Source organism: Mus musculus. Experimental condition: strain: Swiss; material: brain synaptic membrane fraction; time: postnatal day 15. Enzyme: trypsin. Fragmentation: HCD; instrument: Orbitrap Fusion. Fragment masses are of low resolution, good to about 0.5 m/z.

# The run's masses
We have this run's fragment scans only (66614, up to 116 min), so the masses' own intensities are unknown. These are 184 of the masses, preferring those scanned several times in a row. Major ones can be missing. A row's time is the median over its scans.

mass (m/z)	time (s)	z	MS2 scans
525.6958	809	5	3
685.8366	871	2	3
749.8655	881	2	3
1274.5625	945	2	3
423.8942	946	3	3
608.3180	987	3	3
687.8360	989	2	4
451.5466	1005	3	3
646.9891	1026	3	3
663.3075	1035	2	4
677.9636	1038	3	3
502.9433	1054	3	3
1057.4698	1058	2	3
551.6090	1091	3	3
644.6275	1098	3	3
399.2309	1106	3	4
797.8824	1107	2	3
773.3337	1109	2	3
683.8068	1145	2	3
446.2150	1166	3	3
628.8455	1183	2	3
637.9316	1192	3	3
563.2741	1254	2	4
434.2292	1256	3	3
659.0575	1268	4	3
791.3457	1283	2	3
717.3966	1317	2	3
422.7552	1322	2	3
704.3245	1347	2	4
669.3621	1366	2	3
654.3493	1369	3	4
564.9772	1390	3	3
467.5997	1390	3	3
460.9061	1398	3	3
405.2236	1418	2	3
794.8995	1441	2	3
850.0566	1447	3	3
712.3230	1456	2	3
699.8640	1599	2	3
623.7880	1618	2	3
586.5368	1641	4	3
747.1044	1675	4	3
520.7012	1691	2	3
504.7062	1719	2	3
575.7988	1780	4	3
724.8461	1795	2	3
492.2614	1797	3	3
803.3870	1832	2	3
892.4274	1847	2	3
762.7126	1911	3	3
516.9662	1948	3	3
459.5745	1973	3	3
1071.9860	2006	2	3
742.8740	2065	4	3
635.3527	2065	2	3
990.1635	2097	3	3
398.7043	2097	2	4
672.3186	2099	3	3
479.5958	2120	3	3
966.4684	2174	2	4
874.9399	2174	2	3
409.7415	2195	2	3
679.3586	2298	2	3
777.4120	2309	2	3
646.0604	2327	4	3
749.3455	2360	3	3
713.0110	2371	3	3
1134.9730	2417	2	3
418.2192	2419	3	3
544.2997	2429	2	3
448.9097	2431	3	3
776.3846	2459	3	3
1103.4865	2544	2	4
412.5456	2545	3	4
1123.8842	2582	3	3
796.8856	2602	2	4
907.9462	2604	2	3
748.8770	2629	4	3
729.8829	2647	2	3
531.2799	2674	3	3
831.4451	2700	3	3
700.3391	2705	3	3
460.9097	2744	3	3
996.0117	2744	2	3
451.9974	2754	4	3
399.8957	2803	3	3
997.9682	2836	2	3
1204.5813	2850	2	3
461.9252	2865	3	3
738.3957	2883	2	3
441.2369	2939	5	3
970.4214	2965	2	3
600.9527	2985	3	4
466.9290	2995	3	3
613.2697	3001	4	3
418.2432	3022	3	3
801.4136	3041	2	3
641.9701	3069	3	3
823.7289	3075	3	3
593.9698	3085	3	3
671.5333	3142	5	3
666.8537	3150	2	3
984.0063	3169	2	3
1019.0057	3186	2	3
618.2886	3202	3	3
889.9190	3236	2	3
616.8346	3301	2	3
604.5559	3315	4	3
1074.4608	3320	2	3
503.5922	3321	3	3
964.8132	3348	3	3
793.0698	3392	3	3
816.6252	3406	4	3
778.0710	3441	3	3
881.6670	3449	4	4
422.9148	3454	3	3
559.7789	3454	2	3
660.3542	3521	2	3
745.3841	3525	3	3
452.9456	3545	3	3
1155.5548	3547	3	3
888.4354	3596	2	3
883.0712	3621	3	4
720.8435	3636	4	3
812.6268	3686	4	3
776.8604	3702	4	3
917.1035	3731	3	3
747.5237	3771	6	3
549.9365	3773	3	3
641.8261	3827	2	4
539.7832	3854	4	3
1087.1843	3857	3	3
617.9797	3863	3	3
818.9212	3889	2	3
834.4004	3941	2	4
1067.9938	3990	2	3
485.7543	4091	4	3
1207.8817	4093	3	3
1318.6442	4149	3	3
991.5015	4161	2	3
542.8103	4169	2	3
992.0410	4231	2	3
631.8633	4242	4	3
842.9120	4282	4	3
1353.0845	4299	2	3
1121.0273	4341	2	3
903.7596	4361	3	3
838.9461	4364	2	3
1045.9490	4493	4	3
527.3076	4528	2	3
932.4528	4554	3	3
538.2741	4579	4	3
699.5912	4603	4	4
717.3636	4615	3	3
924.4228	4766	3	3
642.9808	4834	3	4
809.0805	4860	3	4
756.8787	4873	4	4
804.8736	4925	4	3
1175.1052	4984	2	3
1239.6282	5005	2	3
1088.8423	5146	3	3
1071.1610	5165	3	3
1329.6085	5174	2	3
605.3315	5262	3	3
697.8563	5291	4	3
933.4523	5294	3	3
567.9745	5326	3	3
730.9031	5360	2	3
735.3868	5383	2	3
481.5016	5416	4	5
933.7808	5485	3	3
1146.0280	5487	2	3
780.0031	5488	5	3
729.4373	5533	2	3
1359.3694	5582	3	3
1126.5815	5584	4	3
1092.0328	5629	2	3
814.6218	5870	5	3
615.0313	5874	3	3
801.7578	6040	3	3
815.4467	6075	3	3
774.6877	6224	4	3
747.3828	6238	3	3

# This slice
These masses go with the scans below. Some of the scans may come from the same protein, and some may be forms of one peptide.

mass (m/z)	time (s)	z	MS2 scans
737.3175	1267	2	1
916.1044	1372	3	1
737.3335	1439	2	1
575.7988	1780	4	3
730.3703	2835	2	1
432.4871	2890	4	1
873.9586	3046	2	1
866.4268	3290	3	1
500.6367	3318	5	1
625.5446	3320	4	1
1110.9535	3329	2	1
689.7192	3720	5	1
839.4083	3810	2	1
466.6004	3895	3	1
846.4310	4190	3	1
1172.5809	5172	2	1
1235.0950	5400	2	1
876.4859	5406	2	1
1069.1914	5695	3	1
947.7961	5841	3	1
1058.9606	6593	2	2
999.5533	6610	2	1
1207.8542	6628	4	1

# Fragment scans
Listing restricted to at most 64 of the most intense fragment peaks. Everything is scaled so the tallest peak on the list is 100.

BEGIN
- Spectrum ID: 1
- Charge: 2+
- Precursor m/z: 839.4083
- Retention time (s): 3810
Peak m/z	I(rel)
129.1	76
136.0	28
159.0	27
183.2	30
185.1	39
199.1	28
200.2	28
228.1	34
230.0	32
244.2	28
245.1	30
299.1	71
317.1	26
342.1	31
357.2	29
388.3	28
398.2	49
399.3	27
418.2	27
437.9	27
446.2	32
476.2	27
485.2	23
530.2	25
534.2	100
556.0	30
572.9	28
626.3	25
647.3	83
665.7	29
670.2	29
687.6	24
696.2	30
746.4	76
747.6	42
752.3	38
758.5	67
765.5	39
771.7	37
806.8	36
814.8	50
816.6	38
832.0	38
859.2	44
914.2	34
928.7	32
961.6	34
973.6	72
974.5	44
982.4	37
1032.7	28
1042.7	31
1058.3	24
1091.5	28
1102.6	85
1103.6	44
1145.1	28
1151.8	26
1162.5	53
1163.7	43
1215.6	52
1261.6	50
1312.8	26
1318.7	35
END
What each peak is:
534.2 → y(5)
647.3 → y(6)
746.4 → y(7)
973.6 → y(9)
1102.6 → y(10)
1215.6 → y(11)
1318.7 → y(12)
129.1 → y(1)-H2O
228.1 → b(3)-H2O
342.1 → b(4)-H2O
974.5 → y(9) 13C
1103.6 → y(10) 13C
Sequence: SGTNCLENLVISNGEK
Match probability: 99%
Other candidates: none
From: Brefeldin A-inhibited guanine nucleotide-exchange protein 2 (Arfgef2, A2A5R2)

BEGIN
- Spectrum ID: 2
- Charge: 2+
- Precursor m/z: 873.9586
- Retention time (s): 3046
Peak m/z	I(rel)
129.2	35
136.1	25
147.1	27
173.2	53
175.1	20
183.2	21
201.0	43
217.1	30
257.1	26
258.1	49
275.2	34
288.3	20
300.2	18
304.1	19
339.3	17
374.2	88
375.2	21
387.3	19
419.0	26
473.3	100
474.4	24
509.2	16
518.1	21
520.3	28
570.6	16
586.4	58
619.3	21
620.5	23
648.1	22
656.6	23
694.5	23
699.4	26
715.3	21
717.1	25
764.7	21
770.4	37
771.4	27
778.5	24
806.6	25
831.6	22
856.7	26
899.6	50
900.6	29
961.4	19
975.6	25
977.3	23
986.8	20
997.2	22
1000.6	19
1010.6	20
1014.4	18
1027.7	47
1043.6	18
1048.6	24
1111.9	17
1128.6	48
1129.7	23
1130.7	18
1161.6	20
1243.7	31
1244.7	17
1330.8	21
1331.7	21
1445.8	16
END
What each peak is:
147.1 → y(1)
275.2 → y(2)
374.2 → y(3)
473.3 → y(4)
586.4 → y(5)
699.4 → y(6)
770.4 → y(7)
899.6 → y(8)
1027.7 → y(9)
1128.6 → y(10)
1243.7 → y(11)
1330.8 → y(12)
1445.8 → y(13)
201.0 → b(2)
619.3 → b(6)
977.3 → b(9)
1161.6 → b(11)
257.1 → y(2)-H2O
258.1 → y(2)-NH3
183.2 → b(2)-H2O
173.2 → a(2)
375.2 → y(3) 13C
474.4 → y(4) 13C
900.6 → y(8) 13C
1129.7 → y(10) 13C
1244.7 → y(11) 13C
1331.7 → y(12) 13C
Sequence: VTTDSDTQEAIIVVQK
Match probability: 99%
Other candidates: none
From: Cadherin-22 (Cdh22, Q9WTP5)

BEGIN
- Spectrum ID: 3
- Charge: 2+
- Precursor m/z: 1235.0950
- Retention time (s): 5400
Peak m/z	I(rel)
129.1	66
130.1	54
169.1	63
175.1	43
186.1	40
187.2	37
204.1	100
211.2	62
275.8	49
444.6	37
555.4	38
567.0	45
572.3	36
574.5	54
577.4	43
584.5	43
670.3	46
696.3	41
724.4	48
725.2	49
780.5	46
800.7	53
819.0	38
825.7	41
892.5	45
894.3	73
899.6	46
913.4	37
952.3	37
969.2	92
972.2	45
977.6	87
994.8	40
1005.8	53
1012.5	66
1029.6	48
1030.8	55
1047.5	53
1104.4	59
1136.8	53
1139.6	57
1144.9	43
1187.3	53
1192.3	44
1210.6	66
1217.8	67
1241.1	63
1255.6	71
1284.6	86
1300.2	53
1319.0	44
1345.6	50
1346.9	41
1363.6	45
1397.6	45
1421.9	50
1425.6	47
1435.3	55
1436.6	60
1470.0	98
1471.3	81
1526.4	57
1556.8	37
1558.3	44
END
What each peak is: nothing assigned
Sequence: unassigned

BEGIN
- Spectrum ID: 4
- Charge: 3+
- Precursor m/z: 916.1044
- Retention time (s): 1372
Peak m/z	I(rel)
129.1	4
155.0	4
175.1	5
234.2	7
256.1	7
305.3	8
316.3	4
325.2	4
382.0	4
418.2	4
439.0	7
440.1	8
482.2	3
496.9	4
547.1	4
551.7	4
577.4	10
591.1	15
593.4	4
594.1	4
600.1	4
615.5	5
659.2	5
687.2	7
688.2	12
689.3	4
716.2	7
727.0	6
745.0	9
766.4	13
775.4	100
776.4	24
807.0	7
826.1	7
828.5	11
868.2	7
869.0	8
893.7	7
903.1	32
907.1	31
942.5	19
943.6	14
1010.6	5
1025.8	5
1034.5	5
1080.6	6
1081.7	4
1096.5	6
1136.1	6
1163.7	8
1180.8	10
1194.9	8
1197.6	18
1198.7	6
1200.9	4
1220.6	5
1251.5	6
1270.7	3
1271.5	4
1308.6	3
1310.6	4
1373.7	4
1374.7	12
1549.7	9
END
What each peak is: nothing assigned
Sequence: none found

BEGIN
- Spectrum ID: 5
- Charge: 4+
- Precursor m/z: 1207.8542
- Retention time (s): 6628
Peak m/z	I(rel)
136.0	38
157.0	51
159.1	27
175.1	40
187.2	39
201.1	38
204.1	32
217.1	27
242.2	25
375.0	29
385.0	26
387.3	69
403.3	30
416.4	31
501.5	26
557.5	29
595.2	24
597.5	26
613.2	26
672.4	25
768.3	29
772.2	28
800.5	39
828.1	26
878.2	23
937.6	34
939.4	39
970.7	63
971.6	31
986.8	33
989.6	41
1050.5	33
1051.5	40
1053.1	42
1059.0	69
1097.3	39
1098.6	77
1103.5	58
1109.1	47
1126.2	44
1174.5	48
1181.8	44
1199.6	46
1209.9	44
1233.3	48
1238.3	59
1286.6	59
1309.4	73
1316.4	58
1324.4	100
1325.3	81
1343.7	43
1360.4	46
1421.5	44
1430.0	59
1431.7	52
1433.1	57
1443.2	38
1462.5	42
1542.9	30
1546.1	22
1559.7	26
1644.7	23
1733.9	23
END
What each peak is: nothing assigned
Sequence: no confident match

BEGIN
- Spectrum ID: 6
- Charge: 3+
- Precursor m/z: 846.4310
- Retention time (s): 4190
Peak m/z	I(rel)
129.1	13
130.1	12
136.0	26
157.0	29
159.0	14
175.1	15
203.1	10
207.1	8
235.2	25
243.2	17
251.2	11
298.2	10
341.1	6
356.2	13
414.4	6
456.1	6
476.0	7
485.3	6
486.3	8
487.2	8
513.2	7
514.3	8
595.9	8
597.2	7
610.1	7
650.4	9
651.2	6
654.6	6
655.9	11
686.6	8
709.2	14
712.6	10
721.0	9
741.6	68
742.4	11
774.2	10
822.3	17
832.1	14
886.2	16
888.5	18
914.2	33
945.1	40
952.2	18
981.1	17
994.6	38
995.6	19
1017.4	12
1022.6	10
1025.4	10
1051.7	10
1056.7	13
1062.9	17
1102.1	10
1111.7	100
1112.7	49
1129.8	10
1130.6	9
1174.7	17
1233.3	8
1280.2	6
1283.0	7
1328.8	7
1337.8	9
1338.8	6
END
What each peak is:
175.1 → y(1)
1051.7 → y(9)
610.1 → y(11)^2
832.1 → y(14)^2
888.5 → y(15)^2
945.1 → y(16)^2
1062.9 → y(18)^2
1111.7 → y(19)^2
741.6 → y(19)^3
203.1 → b(2)
207.1 → b(4)^2
157.0 → y(1)-H2O
298.2 → b(3)-H2O
1022.6 → b(18)-H2O^2
994.6 → y(17)^2 or y(8)
159.0 → Imm-W
Sequence: TTIPHVLLTWRPAGMEEEVSDR
Match probability: 99%
Other candidates: none
From: Brefeldin A-inhibited guanine nucleotide-exchange protein 2 (Arfgef2, A2A5R2)

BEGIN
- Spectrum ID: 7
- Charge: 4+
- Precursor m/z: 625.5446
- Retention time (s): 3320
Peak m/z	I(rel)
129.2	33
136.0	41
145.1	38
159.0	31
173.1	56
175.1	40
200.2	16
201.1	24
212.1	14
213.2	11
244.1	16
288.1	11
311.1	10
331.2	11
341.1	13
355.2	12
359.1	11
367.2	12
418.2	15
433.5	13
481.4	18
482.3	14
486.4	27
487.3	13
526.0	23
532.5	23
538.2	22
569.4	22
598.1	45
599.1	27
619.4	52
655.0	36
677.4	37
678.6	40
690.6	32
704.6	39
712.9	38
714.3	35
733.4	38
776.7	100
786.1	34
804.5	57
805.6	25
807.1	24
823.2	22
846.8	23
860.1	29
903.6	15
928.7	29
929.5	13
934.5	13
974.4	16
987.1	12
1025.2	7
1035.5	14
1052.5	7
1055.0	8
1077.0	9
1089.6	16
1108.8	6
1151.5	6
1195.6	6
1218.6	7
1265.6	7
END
What each peak is:
175.1 → y(1)
418.2 → y(3)
733.4 → y(6)
367.2 → y(6)^2
804.5 → y(7)
903.6 → y(8)
974.4 → y(9)
1089.6 → y(10)
1218.6 → y(11)
678.6 → y(12)^2
486.4 → y(13)^3
786.1 → y(14)^2
860.1 → y(15)^2
928.7 → y(16)^2
619.4 → y(16)^3
1035.5 → y(18)^2
776.7 → y(21)^3
173.1 → b(2)
359.1 → b(4)
212.1 → b(3)-H2O
341.1 → b(4)-H2O
145.1 → a(2)
331.2 → a(4)
805.6 → y(7) 13C
Sequence: ATGEADVHFDTHEDAVAAMLKDR
Match probability: 99%
Other candidates: none
From: G-rich sequence factor 1 (Grsf1, Q8C5Q4)

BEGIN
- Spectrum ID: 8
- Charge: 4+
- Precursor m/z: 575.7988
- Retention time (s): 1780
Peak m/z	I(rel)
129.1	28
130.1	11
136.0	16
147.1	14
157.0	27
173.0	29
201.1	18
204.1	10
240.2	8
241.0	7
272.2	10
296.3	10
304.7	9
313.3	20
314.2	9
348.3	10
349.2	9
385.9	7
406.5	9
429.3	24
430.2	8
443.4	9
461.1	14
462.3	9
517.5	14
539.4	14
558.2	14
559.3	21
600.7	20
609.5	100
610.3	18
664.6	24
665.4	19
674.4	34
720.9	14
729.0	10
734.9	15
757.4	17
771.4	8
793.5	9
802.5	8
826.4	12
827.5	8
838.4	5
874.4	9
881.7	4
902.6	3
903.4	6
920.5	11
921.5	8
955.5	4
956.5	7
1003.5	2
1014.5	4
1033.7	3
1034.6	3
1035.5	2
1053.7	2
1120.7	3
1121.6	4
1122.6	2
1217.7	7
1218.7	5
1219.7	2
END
What each peak is:
147.1 → y(1)
204.1 → y(2)
429.3 → y(4)
757.4 → y(7)
920.5 → y(8)
1033.7 → y(9)
517.5 → y(9)^2
1120.7 → y(10)
1217.7 → y(11)
609.5 → y(11)^2
802.5 → y(14)^2
838.4 → y(15)^2
559.3 → y(15)^3
881.7 → y(16)^2
313.3 → b(3)
539.4 → b(5)
826.4 → b(8)
955.5 → b(9)
129.1 → y(1)-H2O
902.6 → y(8)-H2O
903.4 → y(8)-NH3
664.6 → y(12)-H2O^2
729.0 → y(13)-H2O^2
793.5 → y(14)-H2O^2
296.3 → b(3)-NH3
136.0 → Imm-Y
430.2 → y(4) 13C
827.5 → b(8) 13C
921.5 → y(8) 13C
1218.7 → y(11) 13C
Sequence: KALPESAEEQPSLYEKAPQGK
Match probability: 99%
Other candidates: none
From: Novel acetylcholine receptor chaperone (Tmem35a, Q9D328)

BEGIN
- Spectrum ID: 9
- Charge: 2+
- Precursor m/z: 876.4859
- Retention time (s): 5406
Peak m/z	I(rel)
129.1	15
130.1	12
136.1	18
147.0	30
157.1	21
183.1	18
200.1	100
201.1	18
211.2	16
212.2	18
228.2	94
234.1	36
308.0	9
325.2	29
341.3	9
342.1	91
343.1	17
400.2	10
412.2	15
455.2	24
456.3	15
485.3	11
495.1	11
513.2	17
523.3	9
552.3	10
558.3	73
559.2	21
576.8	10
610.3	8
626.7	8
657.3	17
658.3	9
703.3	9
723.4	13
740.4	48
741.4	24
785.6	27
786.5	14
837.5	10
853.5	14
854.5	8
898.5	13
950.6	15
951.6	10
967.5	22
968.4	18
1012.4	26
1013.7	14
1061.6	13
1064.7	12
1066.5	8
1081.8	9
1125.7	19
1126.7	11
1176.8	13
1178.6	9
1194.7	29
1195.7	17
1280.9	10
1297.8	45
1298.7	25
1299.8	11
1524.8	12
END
What each peak is:
147.0 → y(1)
234.1 → y(2)
558.3 → y(5)
657.3 → y(6)
785.6 → y(7)
898.5 → y(8)
1125.7 → y(10)
1297.8 → y(12)
1524.8 → y(14)
228.2 → b(2)
342.1 → b(3)
455.2 → b(4)
740.4 → b(7)
967.5 → b(9)
1194.7 → b(11)
129.1 → y(1)-H2O
211.2 → b(2)-NH3
325.2 → b(3)-NH3
610.3 → b(6)-NH3
723.4 → b(7)-NH3
950.6 → b(9)-NH3
200.1 → a(2)
559.2 → y(5) 13C
658.3 → y(6) 13C
741.4 → b(7) 13C
786.5 → y(7) 13C
951.6 → b(9)-NH3 13C
1126.7 → y(10) 13C
1195.7 → b(11) 13C
1298.7 → y(12) 13C
Sequence: NINIGDLNIKVPNLSQ
Match probability: 99%
Other candidates: none
From: AP-3 complex subunit sigma-2 (Ap3s2, Q8BSZ2)

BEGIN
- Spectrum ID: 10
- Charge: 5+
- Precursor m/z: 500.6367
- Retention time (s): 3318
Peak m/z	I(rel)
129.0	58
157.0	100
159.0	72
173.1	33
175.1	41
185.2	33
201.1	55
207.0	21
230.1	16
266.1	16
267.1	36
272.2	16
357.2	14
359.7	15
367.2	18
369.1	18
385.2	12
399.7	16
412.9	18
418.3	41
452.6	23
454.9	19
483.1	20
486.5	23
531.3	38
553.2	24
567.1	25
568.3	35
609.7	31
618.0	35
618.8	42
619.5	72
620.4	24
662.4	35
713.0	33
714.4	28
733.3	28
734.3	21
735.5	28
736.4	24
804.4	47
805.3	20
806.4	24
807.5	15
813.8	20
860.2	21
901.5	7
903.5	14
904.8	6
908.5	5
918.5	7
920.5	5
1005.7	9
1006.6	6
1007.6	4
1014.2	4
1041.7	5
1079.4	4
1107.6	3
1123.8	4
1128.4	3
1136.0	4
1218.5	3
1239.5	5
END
The same neutral mass as scan 7, in a different charge state and at about the same time. The peaks in common include scan 7's y(6), y(6)^2, y(7), y(8), y(11), y(13)^3, y(15)^2 and y(16)^3.
What each peak is:
175.1 → y(1)
418.3 → y(3)
531.3 → y(4)
266.1 → y(4)^2
662.4 → y(5)
733.3 → y(6)
367.2 → y(6)^2
804.4 → y(7)
903.5 → y(8)
1218.5 → y(11)
609.7 → y(11)^2
486.5 → y(13)^3
860.2 → y(15)^2
619.5 → y(16)^3
714.4 → y(19)^3
1136.0 → y(20)^2
173.1 → b(2)
230.1 → b(3)
1041.7 → b(20)^2
157.0 → y(1)-H2O
272.2 → y(2)-H2O
452.6 → y(12)^3 or y(8)^2
805.3 → y(7) 13C
Sequence: ATGEADVHFDTHEDAVAAMLKDR
Match probability: 99%
Other candidates: none
From: G-rich sequence factor 1 (Grsf1, Q8C5Q4)

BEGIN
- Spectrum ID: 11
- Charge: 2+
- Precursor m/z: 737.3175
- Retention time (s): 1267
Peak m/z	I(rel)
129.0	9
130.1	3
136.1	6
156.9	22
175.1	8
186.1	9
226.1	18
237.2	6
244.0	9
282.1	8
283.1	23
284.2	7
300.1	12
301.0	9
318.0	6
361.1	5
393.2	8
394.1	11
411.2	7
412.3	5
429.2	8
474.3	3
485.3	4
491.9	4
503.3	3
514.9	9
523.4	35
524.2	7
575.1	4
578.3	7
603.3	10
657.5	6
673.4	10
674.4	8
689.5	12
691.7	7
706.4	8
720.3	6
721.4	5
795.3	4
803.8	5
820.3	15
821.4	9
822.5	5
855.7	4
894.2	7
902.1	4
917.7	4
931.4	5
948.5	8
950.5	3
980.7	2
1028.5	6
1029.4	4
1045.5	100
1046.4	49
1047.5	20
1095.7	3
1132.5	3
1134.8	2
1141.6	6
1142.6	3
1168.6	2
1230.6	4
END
What each peak is:
175.1 → y(1)
361.1 → y(2)
603.3 → y(5)
706.4 → y(6)
820.3 → y(7)
948.5 → y(8)
1045.5 → y(9)
523.4 → y(9)^2
1230.6 → y(11)
244.0 → b(2)
429.2 → b(4)
931.4 → y(8)-NH3
1028.5 → y(9)-NH3
226.1 → b(2)-H2O
283.1 → b(3)-H2O
411.2 → b(4)-H2O
821.4 → y(7) 13C
1029.4 → y(9)-NH3 13C
1046.4 → y(9) 13C
Sequence: ENGQPQNCGGQWR
Match probability: 99%
Other candidates: none
From: Filaggrin-2 (FLG2, Q5D862, Homo sapiens), a common contaminant

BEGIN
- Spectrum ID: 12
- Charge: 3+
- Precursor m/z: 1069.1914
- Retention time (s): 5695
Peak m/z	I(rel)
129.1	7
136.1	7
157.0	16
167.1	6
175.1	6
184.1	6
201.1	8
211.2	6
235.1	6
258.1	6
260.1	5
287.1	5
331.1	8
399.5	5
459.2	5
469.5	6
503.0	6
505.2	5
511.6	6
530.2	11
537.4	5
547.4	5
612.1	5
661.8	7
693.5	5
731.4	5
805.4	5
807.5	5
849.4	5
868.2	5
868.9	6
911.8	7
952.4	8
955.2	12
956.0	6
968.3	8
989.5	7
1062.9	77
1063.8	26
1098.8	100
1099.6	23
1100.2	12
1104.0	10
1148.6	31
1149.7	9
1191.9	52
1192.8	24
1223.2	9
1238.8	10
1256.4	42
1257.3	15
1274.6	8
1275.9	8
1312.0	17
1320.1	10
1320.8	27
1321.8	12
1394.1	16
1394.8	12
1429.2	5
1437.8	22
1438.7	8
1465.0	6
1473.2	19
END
What each peak is:
175.1 → y(1)
469.5 → y(8)^2
1098.8 → y(21)^2
1148.6 → y(22)^2
1191.9 → y(23)^2
1256.4 → y(24)^2
1320.8 → y(25)^2
1394.1 → y(26)^2
1437.8 → y(27)^2
1473.2 → y(28)^2
260.1 → b(2)
331.1 → b(3)
693.5 → b(6)
157.0 → y(1)-H2O
547.4 → b(5)-H2O
805.4 → b(7)-NH3
1312.0 → y(25)-H2O^2 or y(25)-NH3^2
1062.9 → precursor-H2O^3
Sequence: QMASFQESVGETSSQ(deam)SVVVAVDRIFTGSTR as its M+1 isotope
Match probability: 75%
Other candidates: QMASFQESVGETSSQSVVVAVDRIFTGSTR as its M+2 isotope [10%]; QMASFQ(deam)ESVGETSSQSVVVAVDRIFTGSTR as its M+1 isotope [10%]
From: Brefeldin A-inhibited guanine nucleotide-exchange protein 2 (Arfgef2, A2A5R2)

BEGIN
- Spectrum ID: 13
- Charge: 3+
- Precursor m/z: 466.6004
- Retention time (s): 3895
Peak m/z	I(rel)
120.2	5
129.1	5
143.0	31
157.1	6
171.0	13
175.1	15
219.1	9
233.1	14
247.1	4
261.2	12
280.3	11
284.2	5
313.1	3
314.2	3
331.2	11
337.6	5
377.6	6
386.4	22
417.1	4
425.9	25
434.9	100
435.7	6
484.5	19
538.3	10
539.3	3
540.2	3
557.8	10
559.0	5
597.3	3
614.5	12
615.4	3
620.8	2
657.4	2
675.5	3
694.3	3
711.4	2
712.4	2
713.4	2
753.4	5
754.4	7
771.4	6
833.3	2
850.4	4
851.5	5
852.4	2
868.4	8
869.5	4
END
What each peak is:
175.1 → y(1)
331.2 → y(2)
280.3 → y(4)^2
337.6 → y(5)^2
771.4 → y(6)
386.4 → y(6)^2
868.4 → y(7)
434.9 → y(7)^2
484.5 → y(8)^2
557.8 → y(9)^2
614.5 → y(10)^2
171.0 → b(2)
284.2 → b(3)
157.1 → y(1)-H2O
313.1 → y(2)-H2O
753.4 → y(6)-H2O
850.4 → y(7)-H2O
425.9 → y(7)-H2O^2
143.0 → a(2)
869.5 → y(7) 13C
Sequence: GLLFVPPDIDRR
Match probability: 99%
Other candidates: none
From: Leucine-rich repeat and fibronectin type-III domain-containing protein 2 (Lrfn2, Q80TG9)

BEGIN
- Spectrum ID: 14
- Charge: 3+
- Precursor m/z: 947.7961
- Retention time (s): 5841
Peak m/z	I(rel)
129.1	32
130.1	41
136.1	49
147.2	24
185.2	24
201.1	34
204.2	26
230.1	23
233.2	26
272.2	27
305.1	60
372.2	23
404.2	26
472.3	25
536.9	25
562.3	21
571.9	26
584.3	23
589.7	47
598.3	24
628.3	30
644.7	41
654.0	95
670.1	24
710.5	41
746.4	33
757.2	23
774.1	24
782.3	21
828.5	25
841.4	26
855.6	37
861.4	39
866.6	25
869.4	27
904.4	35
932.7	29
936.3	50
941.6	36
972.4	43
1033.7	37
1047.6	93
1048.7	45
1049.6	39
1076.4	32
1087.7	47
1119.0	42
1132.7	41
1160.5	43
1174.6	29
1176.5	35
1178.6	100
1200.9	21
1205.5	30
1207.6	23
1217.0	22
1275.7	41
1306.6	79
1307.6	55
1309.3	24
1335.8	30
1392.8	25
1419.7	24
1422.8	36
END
What each peak is:
147.2 → y(1)
204.2 → y(2)
305.1 → y(3)
404.2 → y(4)
746.4 → y(8)
861.4 → y(9)
932.7 → y(10)
1047.6 → y(11)
1160.5 → y(12)
1275.7 → y(13)
1422.8 → y(14)
936.3 → b(8)
1178.6 → b(10)
1306.6 → b(11)
654.0 → b(11)^2
1419.7 → b(12)
710.5 → b(12)^2
841.4 → b(14)^2
129.1 → y(1)-H2O
628.3 → y(7)-NH3
136.1 → Imm-Y
1307.6 → b(11) 13C
Sequence: YAIDRDSDLEQIFDIDADTGAIVTGK
Match probability: 99%
Other candidates: none
From: Cadherin-22 (Cdh22, Q9WTP5)

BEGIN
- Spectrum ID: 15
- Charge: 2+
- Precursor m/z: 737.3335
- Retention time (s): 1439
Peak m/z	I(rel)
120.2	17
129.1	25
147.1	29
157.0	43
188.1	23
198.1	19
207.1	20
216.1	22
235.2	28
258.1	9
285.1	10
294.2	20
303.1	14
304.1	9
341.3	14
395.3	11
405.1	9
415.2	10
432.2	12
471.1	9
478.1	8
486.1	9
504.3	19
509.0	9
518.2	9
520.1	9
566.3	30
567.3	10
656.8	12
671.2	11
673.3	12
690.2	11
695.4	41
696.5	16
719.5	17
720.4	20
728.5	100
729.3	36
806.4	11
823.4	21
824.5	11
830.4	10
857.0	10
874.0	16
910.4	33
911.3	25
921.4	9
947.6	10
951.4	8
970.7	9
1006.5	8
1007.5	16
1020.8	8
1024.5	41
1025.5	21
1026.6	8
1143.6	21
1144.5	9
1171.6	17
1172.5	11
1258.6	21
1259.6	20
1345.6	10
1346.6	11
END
What each peak is:
147.1 → y(1)
294.2 → y(2)
395.3 → y(3)
566.3 → y(5)
695.4 → y(6)
823.4 → y(7)
910.4 → y(8)
1024.5 → y(9)
1171.6 → y(10)
1258.6 → y(11)
1345.6 → y(12)
673.3 → y(12)^2
216.1 → b(2)
303.1 → b(3)
129.1 → y(1)-H2O
806.4 → y(7)-NH3
1006.5 → y(9)-H2O
1007.5 → y(9)-NH3
198.1 → b(2)-H2O
285.1 → b(3)-H2O
432.2 → b(4)-H2O
188.1 → a(2)
728.5 → precursor-H2O^2
120.2 → Imm-F
567.3 → y(5) 13C
696.5 → y(6) 13C
824.5 → y(7) 13C
1025.5 → y(9) 13C
1172.5 → y(10) 13C
1259.6 → y(11) 13C
Sequence: QSSFNSQEGNTFK
Match probability: 99%
Other candidates: none
From: Transient receptor potential cation channel subfamily M member 3 (Trpm3, J9SQF3)

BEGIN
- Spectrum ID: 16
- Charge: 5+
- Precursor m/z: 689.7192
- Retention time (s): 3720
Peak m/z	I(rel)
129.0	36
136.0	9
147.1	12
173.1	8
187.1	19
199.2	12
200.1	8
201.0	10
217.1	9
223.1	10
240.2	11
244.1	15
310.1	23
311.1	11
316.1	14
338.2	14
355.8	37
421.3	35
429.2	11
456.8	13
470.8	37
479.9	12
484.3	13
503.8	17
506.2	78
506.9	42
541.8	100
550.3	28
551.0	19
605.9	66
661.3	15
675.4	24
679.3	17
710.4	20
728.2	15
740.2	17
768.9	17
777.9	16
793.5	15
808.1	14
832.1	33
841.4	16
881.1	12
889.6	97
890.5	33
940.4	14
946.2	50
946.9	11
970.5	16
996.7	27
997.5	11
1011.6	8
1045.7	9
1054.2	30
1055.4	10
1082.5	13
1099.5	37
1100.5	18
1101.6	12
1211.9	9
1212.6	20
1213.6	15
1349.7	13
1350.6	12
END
What each peak is:
147.1 → y(1)
310.1 → y(2)
970.5 → y(8)
1099.5 → y(9)
550.3 → y(9)^2
1212.6 → y(10)
1349.7 → y(11)
675.4 → y(11)^2
832.1 → y(14)^2
889.6 → y(15)^2
946.2 → y(16)^2
996.7 → y(17)^2
1054.2 → y(18)^2
187.1 → b(3)^2
710.4 → b(6)
355.8 → b(6)^2
841.4 → b(7)
421.3 → b(7)^2
940.4 → b(8)
470.8 → b(8)^2
1011.6 → b(9)
506.2 → b(9)^2
1082.5 → b(10)
541.8 → b(10)^2
605.9 → b(11)^2
777.9 → b(14)^2
129.0 → y(1)-H2O
240.2 → b(2)-H2O
136.0 → Imm-Y
1100.5 → y(9) 13C
1213.6 → y(10) 13C
1350.6 → y(11) 13C
Sequence: KEDAEHMVAAQQDTLDAEIHIETENQGMYK
Match probability: 99%
Other candidates: none
From: Brefeldin A-inhibited guanine nucleotide-exchange protein 2 (Arfgef2, A2A5R2)

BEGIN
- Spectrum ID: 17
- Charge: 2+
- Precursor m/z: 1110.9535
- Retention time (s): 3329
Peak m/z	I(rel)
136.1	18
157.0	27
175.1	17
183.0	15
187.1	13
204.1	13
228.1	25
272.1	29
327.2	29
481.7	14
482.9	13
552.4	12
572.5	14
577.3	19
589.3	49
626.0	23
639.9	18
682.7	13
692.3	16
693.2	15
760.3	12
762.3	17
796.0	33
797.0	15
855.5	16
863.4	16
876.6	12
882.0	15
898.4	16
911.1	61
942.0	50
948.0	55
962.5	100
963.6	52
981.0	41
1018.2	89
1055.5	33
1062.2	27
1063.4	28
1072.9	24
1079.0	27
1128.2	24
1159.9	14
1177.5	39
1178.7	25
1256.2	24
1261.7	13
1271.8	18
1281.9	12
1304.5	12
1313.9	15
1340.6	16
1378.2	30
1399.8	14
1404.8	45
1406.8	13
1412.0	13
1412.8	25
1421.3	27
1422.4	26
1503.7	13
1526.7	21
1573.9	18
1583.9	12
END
What each peak is:
175.1 → y(1)
577.3 → y(5)
692.3 → y(6)
855.5 → y(7)
1055.5 → y(9)
1399.8 → y(12)
157.0 → y(1)-H2O
Sequence: YNDEGGGEQDTEAYDMSALR
Match probability: 90%
Other candidates: none
From: Cadherin-22 (Cdh22, Q9WTP5)

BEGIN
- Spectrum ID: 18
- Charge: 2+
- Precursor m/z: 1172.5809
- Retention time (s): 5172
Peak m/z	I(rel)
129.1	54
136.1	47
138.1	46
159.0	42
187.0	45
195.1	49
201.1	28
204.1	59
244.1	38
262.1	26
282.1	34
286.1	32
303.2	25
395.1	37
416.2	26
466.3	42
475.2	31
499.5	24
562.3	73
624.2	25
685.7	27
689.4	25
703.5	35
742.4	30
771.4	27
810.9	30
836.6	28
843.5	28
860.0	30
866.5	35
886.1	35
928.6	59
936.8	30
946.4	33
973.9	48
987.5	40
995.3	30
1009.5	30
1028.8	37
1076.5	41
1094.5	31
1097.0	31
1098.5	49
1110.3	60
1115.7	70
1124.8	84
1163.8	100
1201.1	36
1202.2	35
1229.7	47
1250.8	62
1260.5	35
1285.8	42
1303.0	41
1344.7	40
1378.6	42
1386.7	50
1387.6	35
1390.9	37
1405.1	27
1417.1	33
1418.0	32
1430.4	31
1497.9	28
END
What each peak is:
262.1 → y(2)
475.2 → y(5)
562.3 → y(6)
1115.7 → y(12)
1285.8 → y(14)
195.1 → b(2)
282.1 → b(3)
466.3 → b(5)
1229.7 → b(12)
129.1 → y(1)-H2O
1098.5 → b(11)-H2O
1163.8 → precursor-H2O^2
Sequence: GHSLAGEEFMGLGLGNLVSGGVDK
Match probability: 90%
Other candidates: none
From: Brefeldin A-inhibited guanine nucleotide-exchange protein 2 (Arfgef2, A2A5R2)

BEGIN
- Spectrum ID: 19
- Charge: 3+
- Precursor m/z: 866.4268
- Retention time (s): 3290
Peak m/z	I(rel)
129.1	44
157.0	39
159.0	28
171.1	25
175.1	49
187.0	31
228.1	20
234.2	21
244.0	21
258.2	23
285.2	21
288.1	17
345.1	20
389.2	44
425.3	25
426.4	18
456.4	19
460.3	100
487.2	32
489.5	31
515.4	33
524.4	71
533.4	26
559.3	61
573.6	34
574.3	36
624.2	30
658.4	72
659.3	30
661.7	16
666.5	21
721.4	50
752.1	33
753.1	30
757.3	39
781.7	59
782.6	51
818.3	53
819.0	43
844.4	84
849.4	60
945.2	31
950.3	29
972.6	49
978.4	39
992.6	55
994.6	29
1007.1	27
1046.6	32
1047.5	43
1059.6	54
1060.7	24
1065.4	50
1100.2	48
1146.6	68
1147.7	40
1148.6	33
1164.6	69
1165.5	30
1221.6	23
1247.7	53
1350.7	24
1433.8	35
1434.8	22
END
What each peak is:
175.1 → y(1)
389.2 → y(3)
460.3 → y(4)
559.3 → y(5)
658.4 → y(6)
757.3 → y(7)
844.4 → y(8)
972.6 → y(9)
1059.6 → y(10)
1146.6 → y(11)
1247.7 → y(12)
624.2 → y(12)^2
1433.8 → y(14)
285.2 → b(2)
487.2 → b(4)
244.0 → b(4)^2
574.3 → b(5)
288.1 → b(5)^2
721.4 → b(6)
849.4 → b(7)
425.3 → b(7)^2
978.4 → b(8)
1065.4 → b(9)
533.4 → b(9)^2
1164.6 → b(10)
1221.6 → b(11)
1350.7 → b(12)
129.1 → a(1)
659.3 → y(6) 13C
1060.7 → y(10) 13C
1147.7 → y(11) 13C
1165.5 → b(10) 13C
1434.8 → y(14) 13C
Sequence: RQMASFQESVGETSSQSVVVAVDR
Match probability: 99%
Other candidates: none
From: Brefeldin A-inhibited guanine nucleotide-exchange protein 2 (Arfgef2, A2A5R2)

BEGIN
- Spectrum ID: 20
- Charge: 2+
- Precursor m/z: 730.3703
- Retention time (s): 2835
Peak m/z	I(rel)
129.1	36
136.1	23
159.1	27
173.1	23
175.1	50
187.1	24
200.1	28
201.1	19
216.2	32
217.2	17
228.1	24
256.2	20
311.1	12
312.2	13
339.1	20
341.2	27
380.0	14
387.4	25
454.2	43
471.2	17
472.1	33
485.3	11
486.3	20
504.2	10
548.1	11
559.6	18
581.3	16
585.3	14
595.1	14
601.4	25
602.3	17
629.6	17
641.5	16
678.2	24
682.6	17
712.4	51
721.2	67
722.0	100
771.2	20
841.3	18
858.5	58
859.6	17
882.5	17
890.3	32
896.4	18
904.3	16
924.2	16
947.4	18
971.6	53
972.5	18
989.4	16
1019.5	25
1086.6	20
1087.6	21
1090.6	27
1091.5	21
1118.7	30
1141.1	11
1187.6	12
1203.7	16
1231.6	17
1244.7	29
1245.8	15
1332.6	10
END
What each peak is:
175.1 → y(1)
387.4 → y(3)
601.4 → y(5)
858.5 → y(7)
971.6 → y(8)
1086.6 → y(9)
1187.6 → y(10)
1244.7 → y(11)
216.2 → b(2)
256.2 → b(3)-NH3
471.2 → b(5)-H2O
472.1 → b(5)-NH3
585.3 → b(6)-NH3
841.3 → b(8)-H2O
486.3 → y(4) or y(8)^2
712.4 → b(7)-H2O or y(6)-H2O
721.2 → precursor-H2O^2
859.6 → y(7) 13C
972.5 → y(8) 13C
1245.8 → y(11) 13C
Sequence: QSGTDLQEDVIVR
Match probability: 99%
Other candidates: none
From: Unconventional myosin-IXa (Myo9a, Q8C170)

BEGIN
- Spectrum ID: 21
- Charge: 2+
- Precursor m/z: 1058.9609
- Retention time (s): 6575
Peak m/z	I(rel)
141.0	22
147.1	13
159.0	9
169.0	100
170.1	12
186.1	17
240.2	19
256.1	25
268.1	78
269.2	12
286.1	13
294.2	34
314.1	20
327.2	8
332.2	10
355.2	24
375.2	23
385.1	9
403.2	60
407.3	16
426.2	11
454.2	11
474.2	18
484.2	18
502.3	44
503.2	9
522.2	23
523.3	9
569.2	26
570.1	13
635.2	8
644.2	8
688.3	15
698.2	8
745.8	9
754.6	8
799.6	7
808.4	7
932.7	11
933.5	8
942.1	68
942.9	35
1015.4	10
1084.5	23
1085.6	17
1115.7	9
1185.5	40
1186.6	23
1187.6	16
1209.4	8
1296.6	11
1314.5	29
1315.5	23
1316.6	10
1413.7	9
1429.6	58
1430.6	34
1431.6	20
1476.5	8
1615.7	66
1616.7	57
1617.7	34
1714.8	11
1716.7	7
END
What each peak is: nothing assigned
Sequence: unassigned

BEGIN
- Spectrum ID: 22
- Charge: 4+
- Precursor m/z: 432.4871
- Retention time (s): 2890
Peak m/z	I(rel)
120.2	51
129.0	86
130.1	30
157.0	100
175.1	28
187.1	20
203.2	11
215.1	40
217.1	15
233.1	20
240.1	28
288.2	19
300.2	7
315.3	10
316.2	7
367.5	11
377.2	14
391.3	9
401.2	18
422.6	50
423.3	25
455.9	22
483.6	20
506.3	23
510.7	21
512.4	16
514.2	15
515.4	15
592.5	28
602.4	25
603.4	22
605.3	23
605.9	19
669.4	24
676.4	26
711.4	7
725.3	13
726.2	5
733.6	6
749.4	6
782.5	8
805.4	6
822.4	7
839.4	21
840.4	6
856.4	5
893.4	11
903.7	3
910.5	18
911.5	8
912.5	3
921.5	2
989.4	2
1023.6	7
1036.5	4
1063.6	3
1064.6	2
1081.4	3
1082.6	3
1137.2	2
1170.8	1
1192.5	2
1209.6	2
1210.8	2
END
What each peak is:
422.6 → y(3)
839.4 → y(6)
910.5 → y(7)
455.9 → y(7)^2
1023.6 → y(8)
512.4 → y(8)^2
1209.6 → y(10)
605.3 → y(10)^2
669.4 → y(11)^2
288.2 → b(5)^2
129.0 → y(1)-H2O
822.4 → y(6)-NH3
233.1 → a(2)
676.4 → a(6)
725.3 → y(5) or y(12)-H2O^2
120.2 → Imm-F
840.4 → y(6) 13C
911.5 → y(7) 13C
Sequence: FLEKGELANFRFQK
Match probability: 99%
Other candidates: none
From: Brefeldin A-inhibited guanine nucleotide-exchange protein 2 (Arfgef2, A2A5R2) (or a close relative)

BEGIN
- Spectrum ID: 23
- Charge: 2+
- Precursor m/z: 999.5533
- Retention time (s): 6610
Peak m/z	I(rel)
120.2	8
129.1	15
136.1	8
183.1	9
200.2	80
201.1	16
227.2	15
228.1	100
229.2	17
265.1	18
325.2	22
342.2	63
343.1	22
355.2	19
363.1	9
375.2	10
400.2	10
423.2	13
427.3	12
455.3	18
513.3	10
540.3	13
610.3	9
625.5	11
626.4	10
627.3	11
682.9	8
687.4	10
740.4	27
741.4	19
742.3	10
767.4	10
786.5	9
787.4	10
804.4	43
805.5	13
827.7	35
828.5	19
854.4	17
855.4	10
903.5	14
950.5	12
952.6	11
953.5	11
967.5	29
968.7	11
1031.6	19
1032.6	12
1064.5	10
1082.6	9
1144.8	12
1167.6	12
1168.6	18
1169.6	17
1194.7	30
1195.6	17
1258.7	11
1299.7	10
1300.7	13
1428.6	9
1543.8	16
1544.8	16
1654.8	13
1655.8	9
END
Relative to scan 9, this peptide measures about 246.13 Da heavier. The peaks in common include that scan's b(2), b(3), b(4), b(7), b(9) and b(11). Moved by the same mass: that scan's y(5) to 804.4 (y(7) here), y(6) to 903.5 (y(8) here), y(7) to 1031.6 (y(9) here), y(8) to 1144.8 (y(10) here), y(12) to 1543.8 (y(14) here).
What each peak is:
265.1 → y(2)
804.4 → y(7)
903.5 → y(8)
1031.6 → y(9)
1144.8 → y(10)
1258.7 → y(11)
1543.8 → y(14)
228.1 → b(2)
342.2 → b(3)
455.3 → b(4)
627.3 → b(6)
740.4 → b(7)
854.4 → b(8)
967.5 → b(9)
1194.7 → b(11)
375.2 → y(3)-H2O
786.5 → y(7)-H2O
787.4 → y(7)-NH3
325.2 → b(3)-NH3
610.3 → b(6)-NH3
950.5 → b(9)-NH3
200.2 → a(2)
427.3 → a(4)
120.2 → Imm-F
805.5 → y(7) 13C
855.4 → b(8) 13C
968.7 → b(9) 13C
1032.6 → y(9) 13C
1195.6 → b(11) 13C
1544.8 → y(14) 13C
Sequence: NINIGDLNIKVPNLSQFV
Match probability: 99%
Other candidates: none
From: AP-3 complex subunit sigma-2 (Ap3s2, Q8BSZ2)

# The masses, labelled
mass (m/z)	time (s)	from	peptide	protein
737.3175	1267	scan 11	ENGQPQNCGGQWR	FLG2 of Homo sapiens, a contaminant
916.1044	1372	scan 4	unknown	-
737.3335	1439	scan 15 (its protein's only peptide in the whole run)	QSSFNSQEGNTFK	Trpm3 (rests on one peptide)
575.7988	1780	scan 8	KALPESAEEQPSLYEKAPQGK	Tmem35a
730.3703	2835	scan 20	QSGTDLQEDVIVR	Myo9a
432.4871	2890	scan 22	FLEKGELANFRFQK	Arfgef2 (or a close relative)
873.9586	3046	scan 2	VTTDSDTQEAIIVVQK	Cdh22
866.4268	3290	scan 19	RQMASFQESVGETSSQSVVVAVDR	Arfgef2
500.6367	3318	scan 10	ATGEADVHFDTHEDAVAAMLKDR	Grsf1
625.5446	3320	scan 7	ATGEADVHFDTHEDAVAAMLKDR	Grsf1
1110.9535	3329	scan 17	YNDEGGGEQDTEAYDMSALR	Cdh22
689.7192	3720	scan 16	KEDAEHMVAAQQDTLDAEIHIETENQGMYK	Arfgef2
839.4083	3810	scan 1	SGTNCLENLVISNGEK	Arfgef2
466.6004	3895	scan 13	GLLFVPPDIDRR	Lrfn2
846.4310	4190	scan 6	TTIPHVLLTWRPAGMEEEVSDR	Arfgef2
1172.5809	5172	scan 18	GHSLAGEEFMGLGLGNLVSGGVDK	Arfgef2
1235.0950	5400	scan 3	unknown	-
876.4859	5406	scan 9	NINIGDLNIKVPNLSQ	Ap3s2
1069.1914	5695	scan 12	QMASFQESVGETSSQ(deam)SVVVAVDRIFTGSTR as its M+1 isotope (uncertain)	Arfgef2
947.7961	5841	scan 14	YAIDRDSDLEQIFDIDADTGAIVTGK	Cdh22
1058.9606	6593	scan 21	unknown	-
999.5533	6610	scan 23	NINIGDLNIKVPNLSQFV	Ap3s2
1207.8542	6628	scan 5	unknown	-

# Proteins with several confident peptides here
- Scans 1, 6, 12, 16, 18, 19 and 22: 7 peptides of Brefeldin A-inhibited guanine nucleotide-exchange protein 2 (Arfgef2, A2A5R2). These scans cover residues 1034-1088, 1175-1188, 1453-1468, 1487-1508 and 1582-1611 of its 1792 residues. 1 of the peptides could also come from a close relative.
- Scans 2, 14 and 17: 3 peptides of Cadherin-22 (Cdh22, Q9WTP5). These scans cover residues 326-341, 427-452 and 667-686 of its 813 residues.
- Scans 9 and 23: 2 peptides of AP-3 complex subunit sigma-2 (Ap3s2, Q8BSZ2). These scans cover residues 176-193 of its 193 residues.